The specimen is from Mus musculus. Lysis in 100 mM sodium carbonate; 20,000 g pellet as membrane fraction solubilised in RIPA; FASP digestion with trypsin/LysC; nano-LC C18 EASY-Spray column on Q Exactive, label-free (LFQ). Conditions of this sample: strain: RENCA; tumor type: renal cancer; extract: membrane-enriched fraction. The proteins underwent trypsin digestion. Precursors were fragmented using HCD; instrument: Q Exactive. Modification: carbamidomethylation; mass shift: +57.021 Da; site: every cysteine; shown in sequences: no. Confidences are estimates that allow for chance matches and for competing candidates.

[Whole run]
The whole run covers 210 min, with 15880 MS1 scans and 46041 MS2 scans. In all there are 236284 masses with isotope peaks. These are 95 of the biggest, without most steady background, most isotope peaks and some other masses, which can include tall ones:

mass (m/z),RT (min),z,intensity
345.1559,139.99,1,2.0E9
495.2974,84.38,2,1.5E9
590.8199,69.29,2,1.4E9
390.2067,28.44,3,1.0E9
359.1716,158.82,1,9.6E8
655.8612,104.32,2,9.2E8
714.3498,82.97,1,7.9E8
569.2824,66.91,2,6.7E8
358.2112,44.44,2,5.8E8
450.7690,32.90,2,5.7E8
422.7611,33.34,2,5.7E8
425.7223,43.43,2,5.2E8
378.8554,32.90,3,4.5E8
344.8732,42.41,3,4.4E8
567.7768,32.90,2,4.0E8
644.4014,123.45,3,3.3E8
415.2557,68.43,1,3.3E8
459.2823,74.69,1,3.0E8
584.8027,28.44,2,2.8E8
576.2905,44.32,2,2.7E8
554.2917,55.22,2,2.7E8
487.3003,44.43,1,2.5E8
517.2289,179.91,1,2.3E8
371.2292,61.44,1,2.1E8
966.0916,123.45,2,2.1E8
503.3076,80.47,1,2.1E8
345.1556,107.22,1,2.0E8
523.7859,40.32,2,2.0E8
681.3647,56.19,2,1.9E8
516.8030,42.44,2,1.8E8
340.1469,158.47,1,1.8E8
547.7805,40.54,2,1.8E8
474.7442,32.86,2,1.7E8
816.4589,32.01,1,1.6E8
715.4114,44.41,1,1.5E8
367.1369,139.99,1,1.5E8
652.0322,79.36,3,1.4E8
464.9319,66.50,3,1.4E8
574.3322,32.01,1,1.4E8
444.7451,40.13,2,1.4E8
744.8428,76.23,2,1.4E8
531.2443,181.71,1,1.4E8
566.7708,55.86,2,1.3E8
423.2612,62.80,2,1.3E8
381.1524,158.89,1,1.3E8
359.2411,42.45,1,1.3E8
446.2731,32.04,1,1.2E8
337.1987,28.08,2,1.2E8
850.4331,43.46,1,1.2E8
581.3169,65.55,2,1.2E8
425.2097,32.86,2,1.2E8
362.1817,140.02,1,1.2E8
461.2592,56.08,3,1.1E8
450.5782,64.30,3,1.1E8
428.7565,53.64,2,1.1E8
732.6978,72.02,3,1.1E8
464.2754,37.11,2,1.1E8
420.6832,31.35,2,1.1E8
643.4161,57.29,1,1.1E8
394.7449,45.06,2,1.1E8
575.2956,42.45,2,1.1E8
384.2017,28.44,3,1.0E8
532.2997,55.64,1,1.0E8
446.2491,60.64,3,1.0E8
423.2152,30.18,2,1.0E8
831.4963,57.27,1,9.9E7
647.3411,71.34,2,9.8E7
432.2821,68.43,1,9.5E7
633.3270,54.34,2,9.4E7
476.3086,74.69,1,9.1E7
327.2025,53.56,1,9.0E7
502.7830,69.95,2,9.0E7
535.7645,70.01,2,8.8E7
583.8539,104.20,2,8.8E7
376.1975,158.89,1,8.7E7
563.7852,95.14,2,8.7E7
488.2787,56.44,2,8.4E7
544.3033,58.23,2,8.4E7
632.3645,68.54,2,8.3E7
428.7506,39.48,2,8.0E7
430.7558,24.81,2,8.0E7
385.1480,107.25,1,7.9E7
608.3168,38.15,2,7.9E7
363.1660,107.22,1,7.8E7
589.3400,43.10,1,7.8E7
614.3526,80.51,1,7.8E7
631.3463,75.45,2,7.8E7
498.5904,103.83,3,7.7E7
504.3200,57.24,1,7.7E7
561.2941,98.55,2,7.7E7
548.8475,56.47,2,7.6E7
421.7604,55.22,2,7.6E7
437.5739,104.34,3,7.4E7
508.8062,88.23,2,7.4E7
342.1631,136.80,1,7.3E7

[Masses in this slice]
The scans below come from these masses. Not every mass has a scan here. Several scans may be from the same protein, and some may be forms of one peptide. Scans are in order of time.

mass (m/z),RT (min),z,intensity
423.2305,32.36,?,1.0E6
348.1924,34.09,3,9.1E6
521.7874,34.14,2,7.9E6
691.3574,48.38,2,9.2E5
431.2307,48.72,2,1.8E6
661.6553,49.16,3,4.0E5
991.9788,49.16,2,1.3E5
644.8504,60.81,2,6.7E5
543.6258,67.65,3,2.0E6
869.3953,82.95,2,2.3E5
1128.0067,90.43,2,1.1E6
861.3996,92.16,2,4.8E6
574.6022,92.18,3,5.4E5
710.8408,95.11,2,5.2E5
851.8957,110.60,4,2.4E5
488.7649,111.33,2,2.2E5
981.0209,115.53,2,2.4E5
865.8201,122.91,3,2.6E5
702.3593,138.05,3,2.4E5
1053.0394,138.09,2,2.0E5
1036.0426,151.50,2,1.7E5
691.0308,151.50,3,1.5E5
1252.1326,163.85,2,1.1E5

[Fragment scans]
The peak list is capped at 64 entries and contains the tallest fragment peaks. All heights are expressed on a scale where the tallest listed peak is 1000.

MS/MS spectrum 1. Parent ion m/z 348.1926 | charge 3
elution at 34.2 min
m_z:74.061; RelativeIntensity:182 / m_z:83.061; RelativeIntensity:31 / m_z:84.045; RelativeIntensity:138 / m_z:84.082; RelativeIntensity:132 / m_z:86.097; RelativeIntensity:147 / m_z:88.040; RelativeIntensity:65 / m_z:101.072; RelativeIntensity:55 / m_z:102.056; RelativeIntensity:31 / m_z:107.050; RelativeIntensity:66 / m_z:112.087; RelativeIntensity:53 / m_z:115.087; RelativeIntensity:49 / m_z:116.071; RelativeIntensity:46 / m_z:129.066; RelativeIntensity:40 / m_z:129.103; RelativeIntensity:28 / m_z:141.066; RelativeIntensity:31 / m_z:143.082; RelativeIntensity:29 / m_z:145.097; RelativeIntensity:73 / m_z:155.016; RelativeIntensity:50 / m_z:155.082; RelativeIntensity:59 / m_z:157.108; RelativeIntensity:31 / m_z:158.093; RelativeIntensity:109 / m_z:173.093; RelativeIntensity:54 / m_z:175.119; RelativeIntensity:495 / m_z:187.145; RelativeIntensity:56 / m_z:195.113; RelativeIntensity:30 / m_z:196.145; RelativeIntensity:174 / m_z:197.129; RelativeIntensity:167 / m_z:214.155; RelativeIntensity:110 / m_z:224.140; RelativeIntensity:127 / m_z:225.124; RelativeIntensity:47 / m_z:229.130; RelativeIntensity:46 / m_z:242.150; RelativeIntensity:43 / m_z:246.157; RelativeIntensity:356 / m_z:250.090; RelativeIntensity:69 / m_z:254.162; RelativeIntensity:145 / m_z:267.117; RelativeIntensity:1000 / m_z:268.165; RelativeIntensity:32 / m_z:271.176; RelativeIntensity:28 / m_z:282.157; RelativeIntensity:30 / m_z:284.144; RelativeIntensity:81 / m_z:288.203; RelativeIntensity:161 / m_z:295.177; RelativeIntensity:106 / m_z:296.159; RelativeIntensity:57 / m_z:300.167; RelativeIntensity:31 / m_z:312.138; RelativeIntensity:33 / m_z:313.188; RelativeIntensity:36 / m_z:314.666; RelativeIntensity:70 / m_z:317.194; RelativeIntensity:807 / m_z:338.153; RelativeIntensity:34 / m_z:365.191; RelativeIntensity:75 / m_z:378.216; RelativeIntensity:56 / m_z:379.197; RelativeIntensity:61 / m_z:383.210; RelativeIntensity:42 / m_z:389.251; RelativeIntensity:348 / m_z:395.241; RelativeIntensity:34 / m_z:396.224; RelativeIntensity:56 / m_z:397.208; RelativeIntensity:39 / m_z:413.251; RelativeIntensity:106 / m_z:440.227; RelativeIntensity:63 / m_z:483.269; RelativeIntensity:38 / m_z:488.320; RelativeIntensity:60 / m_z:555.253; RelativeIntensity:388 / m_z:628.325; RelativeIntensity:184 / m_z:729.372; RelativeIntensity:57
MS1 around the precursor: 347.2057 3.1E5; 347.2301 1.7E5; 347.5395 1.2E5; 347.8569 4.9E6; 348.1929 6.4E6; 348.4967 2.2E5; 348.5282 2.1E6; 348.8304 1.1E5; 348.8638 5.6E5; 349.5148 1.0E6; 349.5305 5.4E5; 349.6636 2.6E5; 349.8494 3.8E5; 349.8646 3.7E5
Call: RPEGDVTLR 90%
Source protein: H-2 class I histocompatibility antigen, D-D alpha chain (H2-D1, P01900) (or a close relative)
Ion assignments: imm T = 74.06, imm E-H2O = 84.05, imm L/I = 86.10, imm D = 88.04, imm E = 102.06, imm R-NH3 = 112.09, y(1)-H2O = 157.11, y(1)-NH3 = 158.09, y(1) = 175.12, b(2) = 254.16, y(2)-NH3 = 271.18, y(2) = 288.20, y(8)+++ = 296.16, b(3)-H2O = 365.19, y(3) = 389.25, b(4) = 440.23, y(4) = 488.32, b(5) = 555.25

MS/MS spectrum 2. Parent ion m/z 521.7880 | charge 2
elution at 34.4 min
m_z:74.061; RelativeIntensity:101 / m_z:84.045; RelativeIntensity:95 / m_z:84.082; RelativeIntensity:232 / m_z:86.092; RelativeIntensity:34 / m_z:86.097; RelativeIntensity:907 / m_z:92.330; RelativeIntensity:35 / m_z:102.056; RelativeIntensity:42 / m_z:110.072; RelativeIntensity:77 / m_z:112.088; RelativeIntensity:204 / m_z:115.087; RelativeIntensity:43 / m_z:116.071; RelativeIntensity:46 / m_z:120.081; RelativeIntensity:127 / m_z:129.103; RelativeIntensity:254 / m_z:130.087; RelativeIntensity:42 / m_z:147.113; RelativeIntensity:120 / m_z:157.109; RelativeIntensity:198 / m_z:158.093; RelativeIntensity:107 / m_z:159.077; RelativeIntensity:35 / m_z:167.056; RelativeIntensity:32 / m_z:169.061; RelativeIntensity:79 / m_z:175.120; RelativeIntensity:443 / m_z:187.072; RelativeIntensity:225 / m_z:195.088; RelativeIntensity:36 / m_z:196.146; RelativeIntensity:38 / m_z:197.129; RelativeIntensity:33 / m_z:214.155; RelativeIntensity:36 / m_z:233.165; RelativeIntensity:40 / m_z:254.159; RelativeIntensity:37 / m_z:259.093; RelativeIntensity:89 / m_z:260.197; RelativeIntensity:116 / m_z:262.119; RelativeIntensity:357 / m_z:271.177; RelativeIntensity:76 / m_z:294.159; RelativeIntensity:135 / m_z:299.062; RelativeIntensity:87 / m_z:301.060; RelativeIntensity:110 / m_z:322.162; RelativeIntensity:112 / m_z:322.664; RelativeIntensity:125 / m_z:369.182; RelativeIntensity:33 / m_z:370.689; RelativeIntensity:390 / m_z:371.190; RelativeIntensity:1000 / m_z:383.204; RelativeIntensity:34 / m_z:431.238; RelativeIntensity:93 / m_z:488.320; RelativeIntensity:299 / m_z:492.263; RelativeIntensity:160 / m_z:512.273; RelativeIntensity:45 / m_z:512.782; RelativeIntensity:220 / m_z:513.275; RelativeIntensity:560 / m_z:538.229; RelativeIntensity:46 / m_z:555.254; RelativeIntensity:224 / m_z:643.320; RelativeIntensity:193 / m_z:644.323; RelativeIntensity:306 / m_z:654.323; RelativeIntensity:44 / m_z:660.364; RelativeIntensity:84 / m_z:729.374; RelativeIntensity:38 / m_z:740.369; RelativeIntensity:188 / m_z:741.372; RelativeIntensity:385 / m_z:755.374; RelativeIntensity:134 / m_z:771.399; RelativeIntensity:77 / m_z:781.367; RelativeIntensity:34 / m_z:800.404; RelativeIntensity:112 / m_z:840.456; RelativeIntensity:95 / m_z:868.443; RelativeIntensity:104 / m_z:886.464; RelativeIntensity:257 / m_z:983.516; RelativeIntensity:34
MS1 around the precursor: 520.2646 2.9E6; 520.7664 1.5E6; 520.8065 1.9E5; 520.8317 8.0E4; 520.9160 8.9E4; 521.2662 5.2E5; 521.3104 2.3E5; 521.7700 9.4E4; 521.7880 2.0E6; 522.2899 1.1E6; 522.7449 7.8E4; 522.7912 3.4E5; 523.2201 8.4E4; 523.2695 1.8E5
The same neutral mass as scan 1, at another charge and at about the same time. Recurring here: scan 1's b(2), b(5), y(1) and y(4).
Call: RPEGDVTLR 99%
Source protein: H-2 class I histocompatibility antigen, D-D alpha chain (H2-D1, P01900) (or a close relative)
Ion assignments: imm T = 74.06, imm E-H2O = 84.05, imm L/I = 86.10, imm E = 102.06, imm R-NH3 = 112.09, y(1)-H2O = 157.11, y(1)-NH3 = 158.09, y(1) = 175.12, b(2) = 254.16, y(2)-NH3 = 271.18, b(7)-H2O++ = 369.18, b(3) = 383.20, y(4) = 488.32, precursor-H2O++ = 512.78, precursor-NH3++ = 513.28, b(5)-NH3 = 538.23, b(5) = 555.25, b(6) = 654.32, y(6) = 660.36, b(7) = 755.37, y(7)-H2O = 771.40, a(8) = 840.46, b(8) = 868.44, y(8) = 886.46

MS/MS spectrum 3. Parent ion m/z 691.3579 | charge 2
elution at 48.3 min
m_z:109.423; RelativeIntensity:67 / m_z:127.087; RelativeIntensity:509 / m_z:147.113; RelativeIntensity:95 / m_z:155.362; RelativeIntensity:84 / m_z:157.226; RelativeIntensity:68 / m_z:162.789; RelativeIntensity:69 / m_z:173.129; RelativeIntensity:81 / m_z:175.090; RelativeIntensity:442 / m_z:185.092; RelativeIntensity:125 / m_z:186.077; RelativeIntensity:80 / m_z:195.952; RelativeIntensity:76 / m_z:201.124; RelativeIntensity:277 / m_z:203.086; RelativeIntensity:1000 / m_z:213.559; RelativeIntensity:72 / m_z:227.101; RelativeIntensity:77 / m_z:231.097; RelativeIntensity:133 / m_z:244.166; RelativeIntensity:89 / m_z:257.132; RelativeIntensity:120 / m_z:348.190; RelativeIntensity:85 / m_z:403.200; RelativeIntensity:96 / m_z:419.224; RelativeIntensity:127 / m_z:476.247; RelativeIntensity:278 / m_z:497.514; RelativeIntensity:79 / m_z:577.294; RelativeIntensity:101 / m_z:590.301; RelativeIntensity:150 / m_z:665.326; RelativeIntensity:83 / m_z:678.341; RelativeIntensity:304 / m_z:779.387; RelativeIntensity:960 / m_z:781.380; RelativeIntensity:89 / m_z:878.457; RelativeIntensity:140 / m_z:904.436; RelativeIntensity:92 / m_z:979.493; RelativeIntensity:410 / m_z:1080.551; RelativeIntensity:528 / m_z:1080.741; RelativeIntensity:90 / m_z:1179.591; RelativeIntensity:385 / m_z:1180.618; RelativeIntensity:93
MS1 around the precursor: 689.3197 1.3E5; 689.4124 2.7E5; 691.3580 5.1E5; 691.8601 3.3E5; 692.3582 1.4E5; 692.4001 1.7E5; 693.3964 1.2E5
Call: AMVTTVTTTGAGSGK 99%
Source protein: Volume-regulated anion channel subunit LRRC8E (Lrrc8e, Q66JT1)
Ion assignments: y(1) = 147.11, int(VT-CO) = 173.13, a(2) = 175.09, int(VT) = 201.12, b(2) = 203.09, y(4) = 348.19, b(4) = 403.20, y(5) = 419.22, y(6) = 476.25, y(7) = 577.29, y(8) = 678.34, y(9) = 779.39, y(10) = 878.46, y(11) = 979.49, y(12) = 1080.55

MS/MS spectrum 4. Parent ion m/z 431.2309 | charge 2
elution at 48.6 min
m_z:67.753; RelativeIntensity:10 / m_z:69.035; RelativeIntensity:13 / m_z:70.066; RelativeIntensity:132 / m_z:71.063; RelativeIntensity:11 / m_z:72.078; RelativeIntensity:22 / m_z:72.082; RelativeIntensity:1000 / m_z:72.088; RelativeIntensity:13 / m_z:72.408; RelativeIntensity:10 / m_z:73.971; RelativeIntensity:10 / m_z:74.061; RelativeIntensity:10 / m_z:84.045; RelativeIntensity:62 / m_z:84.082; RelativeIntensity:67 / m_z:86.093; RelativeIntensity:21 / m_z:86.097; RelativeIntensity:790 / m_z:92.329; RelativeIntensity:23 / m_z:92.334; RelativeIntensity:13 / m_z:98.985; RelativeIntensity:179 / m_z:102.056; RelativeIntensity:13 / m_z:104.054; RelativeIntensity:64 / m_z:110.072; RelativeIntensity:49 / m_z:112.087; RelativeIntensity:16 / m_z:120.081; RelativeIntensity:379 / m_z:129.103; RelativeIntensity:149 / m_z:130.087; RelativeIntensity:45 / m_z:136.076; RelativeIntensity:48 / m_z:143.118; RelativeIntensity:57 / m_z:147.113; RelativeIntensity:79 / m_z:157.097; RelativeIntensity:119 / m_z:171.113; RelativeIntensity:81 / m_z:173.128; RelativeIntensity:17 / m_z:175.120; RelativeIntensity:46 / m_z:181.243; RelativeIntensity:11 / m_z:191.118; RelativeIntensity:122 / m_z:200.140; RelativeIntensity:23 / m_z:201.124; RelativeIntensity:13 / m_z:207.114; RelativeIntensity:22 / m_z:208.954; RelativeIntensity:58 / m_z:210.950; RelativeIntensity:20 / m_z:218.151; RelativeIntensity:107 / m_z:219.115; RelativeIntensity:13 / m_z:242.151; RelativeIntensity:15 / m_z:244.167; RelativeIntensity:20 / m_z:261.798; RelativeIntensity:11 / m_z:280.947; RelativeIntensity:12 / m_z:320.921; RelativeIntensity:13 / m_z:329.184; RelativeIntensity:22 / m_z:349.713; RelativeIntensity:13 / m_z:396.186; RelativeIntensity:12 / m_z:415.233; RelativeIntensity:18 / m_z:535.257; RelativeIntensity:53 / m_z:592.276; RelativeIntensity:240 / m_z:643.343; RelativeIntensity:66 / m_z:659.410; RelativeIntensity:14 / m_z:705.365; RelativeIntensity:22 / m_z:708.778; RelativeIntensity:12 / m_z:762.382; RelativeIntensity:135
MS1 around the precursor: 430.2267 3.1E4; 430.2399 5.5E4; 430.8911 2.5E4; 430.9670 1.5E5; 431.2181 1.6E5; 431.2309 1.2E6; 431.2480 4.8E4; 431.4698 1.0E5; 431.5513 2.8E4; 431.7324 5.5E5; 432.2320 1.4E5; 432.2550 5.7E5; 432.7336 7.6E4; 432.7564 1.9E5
Call: VGLGGMEAK 99%
Source protein: Delta-1-pyrroline-5-carboxylate synthase (Aldh18a1, Q9Z110)
Ion assignments: imm V = 72.08, imm E-H2O = 84.05, imm K-NH3 = 84.08, imm L/I = 86.10, imm E = 102.06, imm M = 104.05, a(2) = 129.10, y(1)-NH3 = 130.09, int(GL-CO) = 143.12, y(1) = 147.11, b(2) = 157.10, int(GL) = 171.11, y(2)-H2O = 200.14, y(2)-NH3 = 201.12, y(2) = 218.15, y(3)-H2O = 329.18, y(5) = 535.26, y(6) = 592.28, y(7) = 705.37, y(8) = 762.38

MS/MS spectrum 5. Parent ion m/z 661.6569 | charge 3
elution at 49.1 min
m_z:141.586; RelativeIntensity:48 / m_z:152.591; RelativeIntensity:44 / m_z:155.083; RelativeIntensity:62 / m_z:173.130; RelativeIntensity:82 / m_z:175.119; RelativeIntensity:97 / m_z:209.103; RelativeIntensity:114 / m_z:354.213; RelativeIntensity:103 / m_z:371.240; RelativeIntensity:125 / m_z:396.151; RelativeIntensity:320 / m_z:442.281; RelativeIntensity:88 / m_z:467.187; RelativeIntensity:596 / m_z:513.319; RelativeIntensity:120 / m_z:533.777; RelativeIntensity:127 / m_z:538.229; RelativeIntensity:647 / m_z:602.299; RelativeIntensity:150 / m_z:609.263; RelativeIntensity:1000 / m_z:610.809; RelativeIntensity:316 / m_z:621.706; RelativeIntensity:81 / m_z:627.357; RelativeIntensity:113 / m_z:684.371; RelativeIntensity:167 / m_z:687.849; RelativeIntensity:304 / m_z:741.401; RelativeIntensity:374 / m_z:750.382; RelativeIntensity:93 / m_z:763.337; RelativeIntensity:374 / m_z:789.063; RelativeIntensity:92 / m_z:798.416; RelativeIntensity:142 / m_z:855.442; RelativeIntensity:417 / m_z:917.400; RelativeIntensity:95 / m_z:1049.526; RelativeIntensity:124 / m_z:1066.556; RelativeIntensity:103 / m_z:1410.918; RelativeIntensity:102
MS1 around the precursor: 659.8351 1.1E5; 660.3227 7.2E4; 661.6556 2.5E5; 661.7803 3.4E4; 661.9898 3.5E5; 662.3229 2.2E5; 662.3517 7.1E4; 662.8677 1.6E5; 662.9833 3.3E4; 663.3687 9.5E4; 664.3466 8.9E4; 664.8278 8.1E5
Call: (ac)-SEHAAAPGPGPNGGGGGGAAPVR 99%
Source protein: Membralin (Tmem259, Q8CIV2)
Ion assignments: int(PG) = 155.08, y(1) = 175.12, int(HA) = 209.10, y(3)-NH3 = 354.21, y(3) = 371.24, b(3) = 396.15, y(4) = 442.28, b(4) = 467.19, y(5) = 513.32, y(13)++ = 533.78, b(5) = 538.23, y(15)-NH3++ = 602.30, b(6) = 609.26, y(15)++ = 610.81, y(7) = 627.36, y(8) = 684.37, y(17)++ = 687.85, y(9) = 741.40, y(19)-NH3++ = 750.38, b(8) = 763.34, y(10) = 798.42, y(11) = 855.44, b(10) = 917.40, y(13)-NH3 = 1049.53, y(13) = 1066.56

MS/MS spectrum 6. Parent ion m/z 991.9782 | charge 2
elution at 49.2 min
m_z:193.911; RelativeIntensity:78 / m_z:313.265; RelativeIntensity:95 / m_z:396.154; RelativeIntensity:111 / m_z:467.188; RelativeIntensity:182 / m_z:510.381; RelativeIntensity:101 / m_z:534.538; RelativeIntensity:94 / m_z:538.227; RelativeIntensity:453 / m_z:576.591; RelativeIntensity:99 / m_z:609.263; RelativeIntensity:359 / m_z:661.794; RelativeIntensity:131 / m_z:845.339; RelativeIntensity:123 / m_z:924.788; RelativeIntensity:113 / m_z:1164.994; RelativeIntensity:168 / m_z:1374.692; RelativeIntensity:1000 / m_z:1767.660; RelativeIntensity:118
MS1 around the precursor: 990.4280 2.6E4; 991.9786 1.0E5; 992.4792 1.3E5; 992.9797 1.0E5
The same neutral mass as scan 5, at another charge and at about the same time. Recurring here: scan 5's b(3), b(4), b(5) and b(6).
Call: (ac)-SEHAAAPGPGPNGGGGGGAAPVR 60%; other 40%
Source protein: Membralin (Tmem259, Q8CIV2), if the peptide is right
Ion assignments: b(3) = 396.15, b(4) = 467.19, b(5) = 538.23, b(6) = 609.26, y(17) = 1374.69

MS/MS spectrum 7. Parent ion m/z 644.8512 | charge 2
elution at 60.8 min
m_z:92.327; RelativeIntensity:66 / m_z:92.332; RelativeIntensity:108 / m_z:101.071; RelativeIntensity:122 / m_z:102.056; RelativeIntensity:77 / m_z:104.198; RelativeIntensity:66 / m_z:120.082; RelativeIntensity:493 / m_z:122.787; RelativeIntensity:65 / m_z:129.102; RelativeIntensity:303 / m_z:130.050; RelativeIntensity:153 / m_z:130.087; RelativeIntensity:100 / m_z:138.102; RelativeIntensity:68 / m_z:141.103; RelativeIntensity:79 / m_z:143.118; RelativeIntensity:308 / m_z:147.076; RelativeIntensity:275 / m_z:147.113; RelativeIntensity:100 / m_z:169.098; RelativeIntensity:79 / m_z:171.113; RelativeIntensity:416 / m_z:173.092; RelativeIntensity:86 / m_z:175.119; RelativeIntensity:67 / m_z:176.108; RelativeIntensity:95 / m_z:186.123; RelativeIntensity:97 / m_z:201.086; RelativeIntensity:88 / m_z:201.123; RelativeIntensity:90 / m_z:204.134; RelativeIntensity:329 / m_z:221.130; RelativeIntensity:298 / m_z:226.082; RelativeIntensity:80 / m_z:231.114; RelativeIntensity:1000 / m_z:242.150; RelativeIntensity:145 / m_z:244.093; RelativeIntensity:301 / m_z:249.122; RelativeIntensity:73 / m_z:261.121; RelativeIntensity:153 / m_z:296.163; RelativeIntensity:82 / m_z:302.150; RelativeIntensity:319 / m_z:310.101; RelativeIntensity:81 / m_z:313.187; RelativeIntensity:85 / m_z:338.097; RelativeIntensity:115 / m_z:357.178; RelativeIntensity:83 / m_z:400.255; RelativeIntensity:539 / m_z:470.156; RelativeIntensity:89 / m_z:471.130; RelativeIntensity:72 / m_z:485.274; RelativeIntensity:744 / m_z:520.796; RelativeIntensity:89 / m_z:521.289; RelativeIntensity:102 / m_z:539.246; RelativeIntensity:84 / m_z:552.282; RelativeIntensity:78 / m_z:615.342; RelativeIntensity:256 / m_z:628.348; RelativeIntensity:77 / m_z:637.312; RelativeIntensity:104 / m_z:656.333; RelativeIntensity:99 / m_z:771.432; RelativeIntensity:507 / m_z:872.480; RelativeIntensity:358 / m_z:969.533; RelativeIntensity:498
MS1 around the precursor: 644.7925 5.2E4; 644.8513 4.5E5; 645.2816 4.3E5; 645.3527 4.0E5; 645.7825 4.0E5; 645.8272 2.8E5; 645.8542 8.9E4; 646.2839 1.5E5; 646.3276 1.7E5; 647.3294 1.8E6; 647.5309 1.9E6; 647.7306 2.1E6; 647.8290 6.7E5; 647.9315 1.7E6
Call: FTAPTGVSQPVGK 99%
Source protein: Transmembrane protein 237 (Tmem237, Q3V0J1)
Ion assignments: imm Q = 101.07, imm F = 120.08, y(1)-H2O = 129.10, y(1)-NH3 = 130.09, int(AP-CO) = 141.10, y(1) = 147.11, int(AP) = 169.10, int(TA) = 173.09, y(2)-H2O = 186.12, y(2) = 204.13, a(2) = 221.13, b(2)-H2O = 231.11, b(2) = 249.12, b(3)-H2O = 302.15, y(4) = 400.26, y(10)++ = 485.27, y(11)++ = 520.80, y(6) = 615.34, b(7)-H2O = 656.33, y(8) = 771.43, y(9) = 872.48, y(10) = 969.53

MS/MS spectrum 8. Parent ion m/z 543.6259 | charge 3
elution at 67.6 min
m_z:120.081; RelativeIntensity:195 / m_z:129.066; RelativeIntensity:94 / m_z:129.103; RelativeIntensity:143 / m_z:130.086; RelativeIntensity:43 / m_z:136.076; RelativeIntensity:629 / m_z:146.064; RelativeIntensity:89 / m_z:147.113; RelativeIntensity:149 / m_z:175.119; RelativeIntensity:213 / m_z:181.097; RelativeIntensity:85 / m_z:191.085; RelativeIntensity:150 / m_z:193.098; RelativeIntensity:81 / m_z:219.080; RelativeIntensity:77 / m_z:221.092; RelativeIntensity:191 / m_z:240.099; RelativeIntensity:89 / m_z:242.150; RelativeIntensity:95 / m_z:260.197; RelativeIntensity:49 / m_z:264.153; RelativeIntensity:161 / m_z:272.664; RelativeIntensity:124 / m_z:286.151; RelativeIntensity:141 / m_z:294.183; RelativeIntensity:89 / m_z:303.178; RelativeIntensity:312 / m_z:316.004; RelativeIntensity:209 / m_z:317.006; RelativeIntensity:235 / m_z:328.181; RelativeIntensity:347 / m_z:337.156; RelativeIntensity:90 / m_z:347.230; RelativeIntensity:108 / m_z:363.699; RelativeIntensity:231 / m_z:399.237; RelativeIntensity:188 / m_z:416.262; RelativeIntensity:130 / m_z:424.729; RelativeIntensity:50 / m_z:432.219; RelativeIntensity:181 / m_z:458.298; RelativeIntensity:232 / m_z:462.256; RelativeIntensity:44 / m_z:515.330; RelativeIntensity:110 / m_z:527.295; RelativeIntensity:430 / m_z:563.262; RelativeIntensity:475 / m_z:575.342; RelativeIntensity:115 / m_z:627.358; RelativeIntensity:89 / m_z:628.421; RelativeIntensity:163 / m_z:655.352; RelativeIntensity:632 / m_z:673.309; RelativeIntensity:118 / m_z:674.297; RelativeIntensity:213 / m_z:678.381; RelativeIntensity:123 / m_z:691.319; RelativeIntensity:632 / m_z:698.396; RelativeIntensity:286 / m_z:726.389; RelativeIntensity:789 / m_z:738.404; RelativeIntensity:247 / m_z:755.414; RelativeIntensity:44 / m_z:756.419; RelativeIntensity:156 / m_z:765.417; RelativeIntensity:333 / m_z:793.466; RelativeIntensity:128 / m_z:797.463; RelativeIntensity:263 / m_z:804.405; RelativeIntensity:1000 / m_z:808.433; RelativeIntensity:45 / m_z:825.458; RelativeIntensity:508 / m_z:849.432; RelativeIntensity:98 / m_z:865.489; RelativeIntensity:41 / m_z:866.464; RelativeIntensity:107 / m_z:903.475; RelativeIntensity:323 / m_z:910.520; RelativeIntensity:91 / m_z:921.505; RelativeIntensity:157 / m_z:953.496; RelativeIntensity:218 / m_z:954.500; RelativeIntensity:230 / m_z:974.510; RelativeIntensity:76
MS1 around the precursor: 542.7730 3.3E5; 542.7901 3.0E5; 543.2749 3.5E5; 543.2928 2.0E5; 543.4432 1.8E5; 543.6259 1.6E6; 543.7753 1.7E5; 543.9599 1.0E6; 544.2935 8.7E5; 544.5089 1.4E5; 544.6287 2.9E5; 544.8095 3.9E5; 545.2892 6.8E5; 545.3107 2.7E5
Call: RELQQAVLQMEQR 99%
Source protein: Nucleobindin-1 (Nucb1, Q02819)
Ion assignments: y(1) = 175.12, int(LQ) = 242.15, b(4)++ = 264.15, b(2) = 286.15, y(2) = 303.18, b(5)++ = 328.18, y(5)-H2O++ = 337.16, b(6)++ = 363.70, b(3) = 399.24, y(3) = 432.22, b(4) = 527.30, y(4) = 563.26, a(5) = 627.36, b(5) = 655.35, y(5)-H2O = 673.31, y(5)-NH3 = 674.30, y(5) = 691.32, a(6) = 698.40, b(6) = 726.39, a(7) = 797.46, y(6) = 804.41, b(7)-NH3 = 808.43, b(7) = 825.46, y(7) = 903.48, y(8) = 974.51
Likely co-fragmented peptide: MSQYLDSLK (2+), giving y(1) = 147.11, b(2) = 219.08, y(2) = 260.20, y(3) = 347.23, y(4) = 462.26, y(5) = 575.34, y(6) = 738.40, y(7) = 866.46, y(8) = 953.50

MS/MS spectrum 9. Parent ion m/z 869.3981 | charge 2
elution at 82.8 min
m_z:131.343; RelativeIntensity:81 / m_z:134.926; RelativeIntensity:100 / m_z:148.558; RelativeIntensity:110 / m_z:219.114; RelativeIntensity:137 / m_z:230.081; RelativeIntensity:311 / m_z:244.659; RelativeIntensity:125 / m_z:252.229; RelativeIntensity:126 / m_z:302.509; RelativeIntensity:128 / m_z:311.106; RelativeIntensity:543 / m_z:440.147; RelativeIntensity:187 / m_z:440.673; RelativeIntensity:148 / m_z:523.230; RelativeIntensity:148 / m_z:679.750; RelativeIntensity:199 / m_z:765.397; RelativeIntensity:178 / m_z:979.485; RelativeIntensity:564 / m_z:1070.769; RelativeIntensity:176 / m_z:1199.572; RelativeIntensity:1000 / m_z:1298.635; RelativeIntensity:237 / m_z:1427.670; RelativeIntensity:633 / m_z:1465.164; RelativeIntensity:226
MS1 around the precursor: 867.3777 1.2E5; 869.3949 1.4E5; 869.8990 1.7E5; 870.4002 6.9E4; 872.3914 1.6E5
Call: YM(ox)EVGYVDNTEFVR 90%
Source protein: H-2 class I histocompatibility antigen, D-D alpha chain (H2-D1, P01900)
Ion assignments: b(2) = 311.11, b(3) = 440.15, y(6) = 765.40, y(8) = 979.49, y(10) = 1199.57, y(11) = 1298.64, y(12) = 1427.67

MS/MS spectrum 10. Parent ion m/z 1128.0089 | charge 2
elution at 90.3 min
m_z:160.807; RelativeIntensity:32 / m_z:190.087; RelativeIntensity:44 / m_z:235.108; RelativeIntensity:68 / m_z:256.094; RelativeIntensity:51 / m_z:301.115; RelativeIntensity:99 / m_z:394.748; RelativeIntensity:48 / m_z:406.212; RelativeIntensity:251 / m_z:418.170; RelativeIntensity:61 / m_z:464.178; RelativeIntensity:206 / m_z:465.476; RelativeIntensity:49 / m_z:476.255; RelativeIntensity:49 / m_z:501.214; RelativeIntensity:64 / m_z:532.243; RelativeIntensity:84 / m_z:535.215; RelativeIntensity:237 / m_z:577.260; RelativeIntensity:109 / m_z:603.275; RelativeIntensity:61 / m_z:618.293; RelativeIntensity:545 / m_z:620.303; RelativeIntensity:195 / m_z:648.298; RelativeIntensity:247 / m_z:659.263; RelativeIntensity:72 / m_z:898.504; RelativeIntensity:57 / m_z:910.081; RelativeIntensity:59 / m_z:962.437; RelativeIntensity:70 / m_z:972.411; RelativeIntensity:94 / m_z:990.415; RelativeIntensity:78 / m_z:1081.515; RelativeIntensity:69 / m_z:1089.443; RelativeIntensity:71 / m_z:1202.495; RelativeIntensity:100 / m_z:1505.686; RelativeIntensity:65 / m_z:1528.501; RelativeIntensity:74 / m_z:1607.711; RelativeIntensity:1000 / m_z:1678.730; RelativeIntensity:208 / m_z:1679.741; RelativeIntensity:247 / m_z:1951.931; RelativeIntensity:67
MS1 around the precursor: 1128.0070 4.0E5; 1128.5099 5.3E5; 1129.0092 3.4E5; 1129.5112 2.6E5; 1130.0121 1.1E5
Call: GGDYALAPGSQSSDMSLPDCKV 60%; other 40%
Source protein: H-2 class I histocompatibility antigen, D-D alpha chain (H2-D1, P01900), if the peptide is right
Ion assignments: int(YA) = 235.11, y(3) = 406.21, b(5) = 464.18, int(PDCK) = 501.21, b(6) = 577.26, y(5) = 618.29, a(7) = 620.30, b(7) = 648.30, y(15) = 1607.71, y(16) = 1678.73, y(16) iso1 = 1679.74

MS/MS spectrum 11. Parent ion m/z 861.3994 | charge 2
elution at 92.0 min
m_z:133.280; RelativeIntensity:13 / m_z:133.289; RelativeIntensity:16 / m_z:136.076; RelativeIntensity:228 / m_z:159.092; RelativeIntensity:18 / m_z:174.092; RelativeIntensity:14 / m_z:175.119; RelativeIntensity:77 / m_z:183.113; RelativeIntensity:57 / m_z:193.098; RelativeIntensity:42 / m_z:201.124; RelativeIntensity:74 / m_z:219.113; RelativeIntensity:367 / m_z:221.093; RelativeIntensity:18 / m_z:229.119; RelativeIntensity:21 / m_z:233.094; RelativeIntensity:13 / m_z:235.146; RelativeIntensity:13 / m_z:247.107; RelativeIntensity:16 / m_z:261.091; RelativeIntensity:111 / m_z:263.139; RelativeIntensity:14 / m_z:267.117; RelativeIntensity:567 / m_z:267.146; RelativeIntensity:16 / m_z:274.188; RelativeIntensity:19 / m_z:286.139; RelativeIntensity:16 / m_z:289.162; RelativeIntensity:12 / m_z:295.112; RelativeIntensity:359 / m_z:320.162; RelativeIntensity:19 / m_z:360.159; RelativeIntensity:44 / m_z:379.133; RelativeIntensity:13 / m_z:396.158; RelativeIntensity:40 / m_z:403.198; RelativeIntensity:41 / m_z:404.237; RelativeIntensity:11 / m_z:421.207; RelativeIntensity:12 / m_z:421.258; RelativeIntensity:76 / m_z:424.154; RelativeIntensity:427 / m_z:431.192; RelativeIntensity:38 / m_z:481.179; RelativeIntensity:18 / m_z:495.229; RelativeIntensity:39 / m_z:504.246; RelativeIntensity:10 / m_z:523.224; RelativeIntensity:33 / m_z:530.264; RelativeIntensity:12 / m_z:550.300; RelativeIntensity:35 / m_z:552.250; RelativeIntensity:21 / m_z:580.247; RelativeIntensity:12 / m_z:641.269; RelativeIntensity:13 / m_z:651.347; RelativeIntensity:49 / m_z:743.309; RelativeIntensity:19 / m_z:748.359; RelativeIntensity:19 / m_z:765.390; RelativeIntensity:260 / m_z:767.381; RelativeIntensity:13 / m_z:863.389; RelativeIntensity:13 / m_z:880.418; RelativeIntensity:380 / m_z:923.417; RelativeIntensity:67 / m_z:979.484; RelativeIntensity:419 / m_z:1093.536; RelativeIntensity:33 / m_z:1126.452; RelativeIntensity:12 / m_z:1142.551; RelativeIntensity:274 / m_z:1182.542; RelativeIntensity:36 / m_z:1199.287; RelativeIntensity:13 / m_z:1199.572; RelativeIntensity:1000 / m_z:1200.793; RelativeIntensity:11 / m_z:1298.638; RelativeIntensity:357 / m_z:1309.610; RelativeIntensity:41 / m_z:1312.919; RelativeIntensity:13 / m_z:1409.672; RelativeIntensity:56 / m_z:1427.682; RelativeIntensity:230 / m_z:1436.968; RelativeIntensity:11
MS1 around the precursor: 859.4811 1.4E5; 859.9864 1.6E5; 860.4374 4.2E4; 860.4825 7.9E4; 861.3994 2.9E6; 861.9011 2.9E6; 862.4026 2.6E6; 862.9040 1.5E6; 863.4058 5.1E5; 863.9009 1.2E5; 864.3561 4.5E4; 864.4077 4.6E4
Relative to scan 9, this peptide measures about 16.00 Da lighter. Recurring here: that scan's y(6), y(8), y(10), y(11) and y(12). Moved by the same mass: scan 9's b(2) to 295.11, b(3) to 424.15.
Call: YMEVGYVDNTEFVR 99%
Source protein: H-2 class I histocompatibility antigen, D-D alpha chain (H2-D1, P01900)
Ion assignments: imm Y = 136.08, y(1) = 175.12, int(GY-CO) = 193.10, int(EV-CO) = 201.12, int(GY) = 221.09, int(EV) = 229.12, int(ME-CO) = 233.09, int(YV-CO) = 235.15, int(ME) = 261.09, int(YV) = 263.14, a(2) = 267.12, y(2) = 274.19, int(EVG) = 286.14, b(2) = 295.11, int(VGY) = 320.16, int(MEV) = 360.16, a(3) = 396.16, y(3) = 421.26, b(3) = 424.15, a(4) = 495.23, b(4) = 523.22, y(4) = 550.30, a(5) = 552.25, b(5) = 580.25, y(5) = 651.35, b(6) = 743.31, y(6)-NH3 = 748.36, y(6) = 765.39, y(7)-NH3 = 863.39, y(7) = 880.42, y(8) = 979.48, y(9) = 1142.55, y(10)-NH3 = 1182.54, y(10) = 1199.57, y(11) = 1298.64, y(12)-H2O = 1409.67, y(12) = 1427.68

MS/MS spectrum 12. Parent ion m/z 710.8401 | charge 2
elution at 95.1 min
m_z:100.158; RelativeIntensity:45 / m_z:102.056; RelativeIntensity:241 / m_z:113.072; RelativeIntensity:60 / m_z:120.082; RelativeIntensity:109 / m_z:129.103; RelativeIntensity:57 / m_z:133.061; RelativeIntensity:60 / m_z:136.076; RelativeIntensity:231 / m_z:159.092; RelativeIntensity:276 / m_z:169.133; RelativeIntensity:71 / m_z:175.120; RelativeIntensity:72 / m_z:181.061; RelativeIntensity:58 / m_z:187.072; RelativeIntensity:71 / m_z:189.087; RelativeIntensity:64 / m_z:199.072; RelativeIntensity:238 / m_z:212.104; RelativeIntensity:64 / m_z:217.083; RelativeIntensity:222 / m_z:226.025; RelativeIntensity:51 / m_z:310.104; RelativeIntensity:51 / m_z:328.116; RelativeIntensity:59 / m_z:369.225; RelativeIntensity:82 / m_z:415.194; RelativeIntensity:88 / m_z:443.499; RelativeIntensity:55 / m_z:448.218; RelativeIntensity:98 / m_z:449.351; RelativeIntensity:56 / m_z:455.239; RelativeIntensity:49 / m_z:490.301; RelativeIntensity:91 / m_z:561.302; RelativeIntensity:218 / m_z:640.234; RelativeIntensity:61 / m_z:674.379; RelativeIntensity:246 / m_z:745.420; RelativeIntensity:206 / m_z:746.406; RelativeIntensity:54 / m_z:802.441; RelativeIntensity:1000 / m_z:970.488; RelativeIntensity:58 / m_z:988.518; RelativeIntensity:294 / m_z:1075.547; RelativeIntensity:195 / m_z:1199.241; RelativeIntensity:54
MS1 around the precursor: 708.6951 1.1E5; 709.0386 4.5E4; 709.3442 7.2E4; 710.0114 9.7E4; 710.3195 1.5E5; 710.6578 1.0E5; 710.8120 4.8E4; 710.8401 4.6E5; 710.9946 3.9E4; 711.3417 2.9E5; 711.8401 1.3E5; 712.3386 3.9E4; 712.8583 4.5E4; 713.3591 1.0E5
Call: ESESWGALLSGER 99%
Source protein: Zinc transporter ZIP13 (Slc39a13, Q8BZH0)
Ion assignments: a(1) = 102.06, imm W = 159.09, y(1) = 175.12, int(GE) = 187.07, a(2) = 189.09, b(2)-H2O = 199.07, b(2) = 217.08, b(3)-H2O = 328.12, y(4) = 448.22, y(5) = 561.30, y(6) = 674.38, y(7) = 745.42, y(8) = 802.44, y(9) = 988.52, y(10) = 1075.55

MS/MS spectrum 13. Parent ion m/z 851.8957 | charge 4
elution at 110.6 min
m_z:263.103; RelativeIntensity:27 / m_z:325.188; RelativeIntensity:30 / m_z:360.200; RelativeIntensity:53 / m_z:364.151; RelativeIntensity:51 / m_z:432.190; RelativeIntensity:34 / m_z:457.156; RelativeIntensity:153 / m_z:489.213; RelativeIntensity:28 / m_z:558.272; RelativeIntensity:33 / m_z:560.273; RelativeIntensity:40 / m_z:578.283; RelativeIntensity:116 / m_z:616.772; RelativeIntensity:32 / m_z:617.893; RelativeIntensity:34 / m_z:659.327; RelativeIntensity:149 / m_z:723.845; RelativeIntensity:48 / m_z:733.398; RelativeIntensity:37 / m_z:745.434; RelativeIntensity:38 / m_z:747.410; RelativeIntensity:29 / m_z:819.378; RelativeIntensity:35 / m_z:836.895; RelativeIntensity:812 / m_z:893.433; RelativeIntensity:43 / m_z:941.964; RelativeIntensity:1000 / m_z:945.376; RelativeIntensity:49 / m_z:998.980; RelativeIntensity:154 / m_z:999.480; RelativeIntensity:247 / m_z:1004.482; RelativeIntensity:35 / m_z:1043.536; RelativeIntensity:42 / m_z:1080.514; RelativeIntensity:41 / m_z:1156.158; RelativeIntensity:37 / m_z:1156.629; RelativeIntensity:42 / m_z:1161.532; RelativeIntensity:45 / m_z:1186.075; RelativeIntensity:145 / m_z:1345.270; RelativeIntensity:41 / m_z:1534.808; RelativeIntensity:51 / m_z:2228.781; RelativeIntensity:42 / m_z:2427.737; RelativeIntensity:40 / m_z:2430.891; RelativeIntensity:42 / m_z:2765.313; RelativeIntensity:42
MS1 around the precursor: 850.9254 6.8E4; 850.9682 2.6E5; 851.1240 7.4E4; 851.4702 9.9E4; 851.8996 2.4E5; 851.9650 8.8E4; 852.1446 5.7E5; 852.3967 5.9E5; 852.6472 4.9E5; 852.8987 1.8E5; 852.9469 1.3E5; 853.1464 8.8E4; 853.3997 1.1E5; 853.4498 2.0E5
Call: TIFDTPDEDPNYNPLPEERPGGFAWGEGQR 90%
Source protein: Derlin-2 (Derl2, Q8BNI4)
Ion assignments: int(FD) = 263.10, int(NPL) = 325.19, y(3) = 360.20, int(FDT) = 364.15, int(PDED) = 457.16, int(PNYN) = 489.21, y(15)+++ = 558.27, b(5)-H2O = 560.27, b(5) = 578.28, y(12)++ = 659.33, y(13)++ = 723.85, y(15)++ = 836.90, y(16)++ = 893.43, y(17)++ = 941.96, y(18)++ = 998.98, y(18)++ iso1 = 999.48, y(19)++ = 1080.51, y(11) = 1161.53, y(21)++ = 1186.08

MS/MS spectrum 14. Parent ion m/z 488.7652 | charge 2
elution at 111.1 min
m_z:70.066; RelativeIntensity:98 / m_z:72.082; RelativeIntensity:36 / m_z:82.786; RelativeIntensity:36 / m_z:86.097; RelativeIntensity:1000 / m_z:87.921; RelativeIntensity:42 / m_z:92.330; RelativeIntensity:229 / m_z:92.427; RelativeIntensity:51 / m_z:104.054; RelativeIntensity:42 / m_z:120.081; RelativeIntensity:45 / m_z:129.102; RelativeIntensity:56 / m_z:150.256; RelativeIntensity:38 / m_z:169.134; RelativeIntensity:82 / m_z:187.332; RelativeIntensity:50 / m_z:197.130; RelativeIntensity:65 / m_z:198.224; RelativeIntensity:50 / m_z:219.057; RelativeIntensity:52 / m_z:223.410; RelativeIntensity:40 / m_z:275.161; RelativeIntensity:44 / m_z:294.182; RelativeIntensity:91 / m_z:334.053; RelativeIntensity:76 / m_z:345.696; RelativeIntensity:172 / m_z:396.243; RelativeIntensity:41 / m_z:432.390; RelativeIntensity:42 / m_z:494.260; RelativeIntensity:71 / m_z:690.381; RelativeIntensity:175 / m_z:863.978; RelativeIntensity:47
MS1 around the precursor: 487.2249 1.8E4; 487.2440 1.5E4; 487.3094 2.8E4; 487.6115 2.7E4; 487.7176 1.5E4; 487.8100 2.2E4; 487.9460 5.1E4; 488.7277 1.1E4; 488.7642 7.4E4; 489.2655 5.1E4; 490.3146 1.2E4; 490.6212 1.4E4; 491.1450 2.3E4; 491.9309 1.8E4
Call: (ac)-MIPVAEFK 90%
Source protein: Volume-regulated anion channel subunit LRRC8E (Lrrc8e, Q66JT1)
Ion assignments: imm P = 70.07, imm V = 72.08, imm L/I = 86.10, imm M = 104.05, imm F = 120.08, y(1)-H2O = 129.10, int(PV-CO) = 169.13, int(PV) = 197.13, y(2) = 294.18, y(6)++ = 345.70, y(4) = 494.26, y(6) = 690.38

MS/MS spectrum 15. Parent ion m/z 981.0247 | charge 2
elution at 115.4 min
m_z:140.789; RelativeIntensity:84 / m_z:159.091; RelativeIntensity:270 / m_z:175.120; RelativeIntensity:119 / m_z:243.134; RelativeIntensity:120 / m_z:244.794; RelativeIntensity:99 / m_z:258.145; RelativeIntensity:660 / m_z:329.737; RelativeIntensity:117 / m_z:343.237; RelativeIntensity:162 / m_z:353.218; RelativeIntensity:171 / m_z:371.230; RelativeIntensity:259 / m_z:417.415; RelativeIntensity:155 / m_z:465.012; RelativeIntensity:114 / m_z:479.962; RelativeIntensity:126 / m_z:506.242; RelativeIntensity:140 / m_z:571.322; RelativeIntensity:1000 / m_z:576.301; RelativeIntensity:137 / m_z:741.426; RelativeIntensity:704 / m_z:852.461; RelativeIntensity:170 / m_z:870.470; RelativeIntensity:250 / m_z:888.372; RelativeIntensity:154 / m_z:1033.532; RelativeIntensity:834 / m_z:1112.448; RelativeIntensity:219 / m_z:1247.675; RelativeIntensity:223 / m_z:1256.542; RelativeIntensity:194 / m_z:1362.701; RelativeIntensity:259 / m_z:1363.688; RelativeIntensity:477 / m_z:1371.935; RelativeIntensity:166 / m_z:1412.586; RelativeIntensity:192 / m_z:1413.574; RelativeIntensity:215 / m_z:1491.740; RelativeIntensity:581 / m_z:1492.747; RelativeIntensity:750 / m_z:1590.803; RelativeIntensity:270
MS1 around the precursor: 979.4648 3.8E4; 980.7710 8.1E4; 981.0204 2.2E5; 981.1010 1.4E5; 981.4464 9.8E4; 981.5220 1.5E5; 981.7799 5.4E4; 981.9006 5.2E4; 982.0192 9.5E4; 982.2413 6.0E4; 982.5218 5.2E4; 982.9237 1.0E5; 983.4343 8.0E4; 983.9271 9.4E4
Call: SGLLVEDTLYEGLPAEVR 90%
Source protein: Volume-regulated anion channel subunit LRRC8E (Lrrc8e, Q66JT1)
Ion assignments: y(1) = 175.12, b(3) = 258.15, a(4) = 343.24, b(4)-H2O = 353.22, b(4) = 371.23, y(5) = 571.32, y(7) = 741.43, y(15)++ = 852.46, y(8) = 870.47, y(9) = 1033.53, y(11) = 1247.68, y(12) = 1362.70, y(13) = 1491.74, y(13) iso1 = 1492.75, y(14) = 1590.80

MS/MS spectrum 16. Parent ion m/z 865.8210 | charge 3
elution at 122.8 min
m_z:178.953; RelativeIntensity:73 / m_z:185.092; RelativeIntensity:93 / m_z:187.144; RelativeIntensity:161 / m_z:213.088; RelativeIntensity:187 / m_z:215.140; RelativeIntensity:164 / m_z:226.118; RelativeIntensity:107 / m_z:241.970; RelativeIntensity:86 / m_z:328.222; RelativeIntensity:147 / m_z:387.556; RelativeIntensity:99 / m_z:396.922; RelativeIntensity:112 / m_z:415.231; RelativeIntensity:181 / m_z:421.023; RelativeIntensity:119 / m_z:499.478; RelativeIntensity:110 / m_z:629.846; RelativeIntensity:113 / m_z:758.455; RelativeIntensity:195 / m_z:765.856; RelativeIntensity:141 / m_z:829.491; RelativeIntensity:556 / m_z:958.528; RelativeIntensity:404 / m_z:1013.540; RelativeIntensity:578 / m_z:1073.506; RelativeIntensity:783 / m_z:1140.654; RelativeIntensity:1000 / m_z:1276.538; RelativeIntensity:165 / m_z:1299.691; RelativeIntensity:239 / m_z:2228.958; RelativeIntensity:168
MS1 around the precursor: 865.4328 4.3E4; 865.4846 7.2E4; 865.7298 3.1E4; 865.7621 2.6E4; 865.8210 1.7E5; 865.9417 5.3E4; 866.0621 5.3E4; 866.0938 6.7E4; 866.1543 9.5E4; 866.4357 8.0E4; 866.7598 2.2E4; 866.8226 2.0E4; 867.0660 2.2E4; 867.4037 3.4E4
Call: TLLLGYNHLTQLSPDVAALQALSR via the M+1 peak 60%; other 40%
Source protein: Volume-regulated anion channel subunit LRRC8E (Lrrc8e, Q66JT1), if the peptide is right
Ion assignments: int(SP) = 185.09, a(2) = 187.14, int(PD) = 213.09, b(2) = 215.14, b(3) = 328.22, y(7) = 758.46, y(8) = 829.49, y(18)-H2O++ = 958.53

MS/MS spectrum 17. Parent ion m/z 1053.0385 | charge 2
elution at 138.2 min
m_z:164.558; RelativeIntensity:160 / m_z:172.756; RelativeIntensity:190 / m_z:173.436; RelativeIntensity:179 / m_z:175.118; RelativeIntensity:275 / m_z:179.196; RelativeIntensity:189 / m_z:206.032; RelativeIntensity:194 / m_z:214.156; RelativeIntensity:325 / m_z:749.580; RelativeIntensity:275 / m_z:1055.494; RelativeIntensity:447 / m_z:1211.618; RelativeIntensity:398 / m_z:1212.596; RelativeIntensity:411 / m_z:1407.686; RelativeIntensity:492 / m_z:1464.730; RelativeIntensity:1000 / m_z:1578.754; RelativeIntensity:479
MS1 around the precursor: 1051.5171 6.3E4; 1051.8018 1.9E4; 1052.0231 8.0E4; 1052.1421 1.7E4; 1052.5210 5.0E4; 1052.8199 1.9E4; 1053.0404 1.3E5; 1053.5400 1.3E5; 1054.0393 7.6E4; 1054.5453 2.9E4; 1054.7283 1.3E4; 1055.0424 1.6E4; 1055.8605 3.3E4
Call: QIVWNGPVGVFEWEAFAR 90%
Source protein: Phosphoglycerate kinase 1 (Pgk1, P09411)
Ion assignments: y(1) = 175.12, a(2) = 214.16, y(8) = 1055.49, y(12) = 1407.69, y(13) = 1464.73, y(14) = 1578.75

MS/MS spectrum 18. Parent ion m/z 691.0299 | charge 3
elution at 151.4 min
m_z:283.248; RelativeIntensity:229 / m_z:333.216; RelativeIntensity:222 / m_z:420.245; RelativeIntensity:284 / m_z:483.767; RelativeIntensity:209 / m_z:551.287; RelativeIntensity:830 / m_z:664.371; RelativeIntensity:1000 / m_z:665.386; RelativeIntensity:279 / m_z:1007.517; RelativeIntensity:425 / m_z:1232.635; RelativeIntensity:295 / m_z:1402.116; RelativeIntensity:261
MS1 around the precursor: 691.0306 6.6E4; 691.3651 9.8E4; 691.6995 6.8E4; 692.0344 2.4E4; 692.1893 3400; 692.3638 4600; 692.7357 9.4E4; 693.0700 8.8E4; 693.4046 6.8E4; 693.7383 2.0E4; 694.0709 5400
Call: LLLDEFLGYDDILMSSVK 90%
Source protein: Membralin (Tmem259, Q8CIV2)
Ion assignments: y(3) = 333.22, y(4) = 420.25, y(5) = 551.29, y(6) = 664.37, y(9) = 1007.52

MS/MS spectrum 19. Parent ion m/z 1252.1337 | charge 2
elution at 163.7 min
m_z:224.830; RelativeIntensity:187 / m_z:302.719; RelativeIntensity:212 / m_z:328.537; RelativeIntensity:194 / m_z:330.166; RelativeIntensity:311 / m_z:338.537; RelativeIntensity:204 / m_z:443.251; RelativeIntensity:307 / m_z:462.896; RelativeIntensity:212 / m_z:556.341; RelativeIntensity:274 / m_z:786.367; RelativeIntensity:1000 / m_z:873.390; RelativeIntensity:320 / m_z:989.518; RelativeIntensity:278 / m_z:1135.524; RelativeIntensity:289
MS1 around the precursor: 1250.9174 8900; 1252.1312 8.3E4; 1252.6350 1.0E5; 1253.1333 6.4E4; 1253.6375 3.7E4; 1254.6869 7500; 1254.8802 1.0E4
Call: TDLLIVLSDVEGLFDSPPGSDDAK 60%; other 40%
Source protein: Delta-1-pyrroline-5-carboxylate synthase (Aldh18a1, Q9Z110), if the peptide is right
Ion assignments: b(3) = 330.17, b(4) = 443.25, b(5) = 556.34, y(8) = 786.37, y(9) = 873.39

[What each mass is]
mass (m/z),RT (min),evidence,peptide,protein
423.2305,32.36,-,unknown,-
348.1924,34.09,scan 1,RPEGDVTLR,H2-D1 (or a close relative)
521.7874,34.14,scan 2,RPEGDVTLR,H2-D1 (or a close relative)
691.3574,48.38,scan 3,AMVTTVTTTGAGSGK,Lrrc8e
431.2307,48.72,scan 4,VGLGGMEAK,Aldh18a1
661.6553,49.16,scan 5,(ac)-SEHAAAPGPGPNGGGGGGAAPVR,Tmem259
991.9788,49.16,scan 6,(ac)-SEHAAAPGPGPNGGGGGGAAPVR (uncertain),"Tmem259, if the peptide is right"
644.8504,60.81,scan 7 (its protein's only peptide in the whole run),FTAPTGVSQPVGK,Tmem237 (rests on one peptide)
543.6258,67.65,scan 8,RELQQAVLQMEQR,Nucb1
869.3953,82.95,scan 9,YM(ox)EVGYVDNTEFVR,H2-D1
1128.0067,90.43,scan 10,GGDYALAPGSQSSDMSLPDCKV (uncertain),"H2-D1, if the peptide is right"
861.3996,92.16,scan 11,YMEVGYVDNTEFVR,H2-D1
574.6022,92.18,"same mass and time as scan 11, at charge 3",YMEVGYVDNTEFVR,H2-D1
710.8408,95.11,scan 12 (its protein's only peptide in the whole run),ESESWGALLSGER,Slc39a13 (rests on one peptide)
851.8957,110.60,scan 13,TIFDTPDEDPNYNPLPEERPGGFAWGEGQR,Derl2
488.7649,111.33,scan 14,(ac)-MIPVAEFK,Lrrc8e
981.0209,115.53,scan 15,SGLLVEDTLYEGLPAEVR,Lrrc8e
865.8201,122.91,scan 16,TLLLGYNHLTQLSPDVAALQALSR via the M+1 peak (uncertain),"Lrrc8e, if the peptide is right"
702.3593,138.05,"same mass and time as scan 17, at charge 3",QIVWNGPVGVFEWEAFAR,Pgk1
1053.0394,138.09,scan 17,QIVWNGPVGVFEWEAFAR,Pgk1
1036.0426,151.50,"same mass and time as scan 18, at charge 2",LLLDEFLGYDDILMSSVK,Tmem259
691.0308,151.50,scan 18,LLLDEFLGYDDILMSSVK,Tmem259
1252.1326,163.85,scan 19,TDLLIVLSDVEGLFDSPPGSDDAK (uncertain),"Aldh18a1, if the peptide is right"

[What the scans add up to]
- Scans 1, 2, 9 and 11: 2 peptides of H-2 class I histocompatibility antigen, D-D alpha chain (H2-D1, P01900). These scans cover residues 46-59 and 218-226 of its 365 residues. 1 of the peptides could also come from a close relative. Scan 10 may belong here too.
- Scans 3, 14 and 15: 3 peptides of Volume-regulated anion channel subunit LRRC8E (Lrrc8e, Q66JT1). These scans cover residues 1-8, 182-196 and 772-789 of its 795 residues. Scan 16 may belong here too.
- Scans 5 and 18: 2 peptides of Membralin (Tmem259, Q8CIV2). These scans cover residues 2-24 and 245-262 of its 574 residues. Scan 6 may belong here too.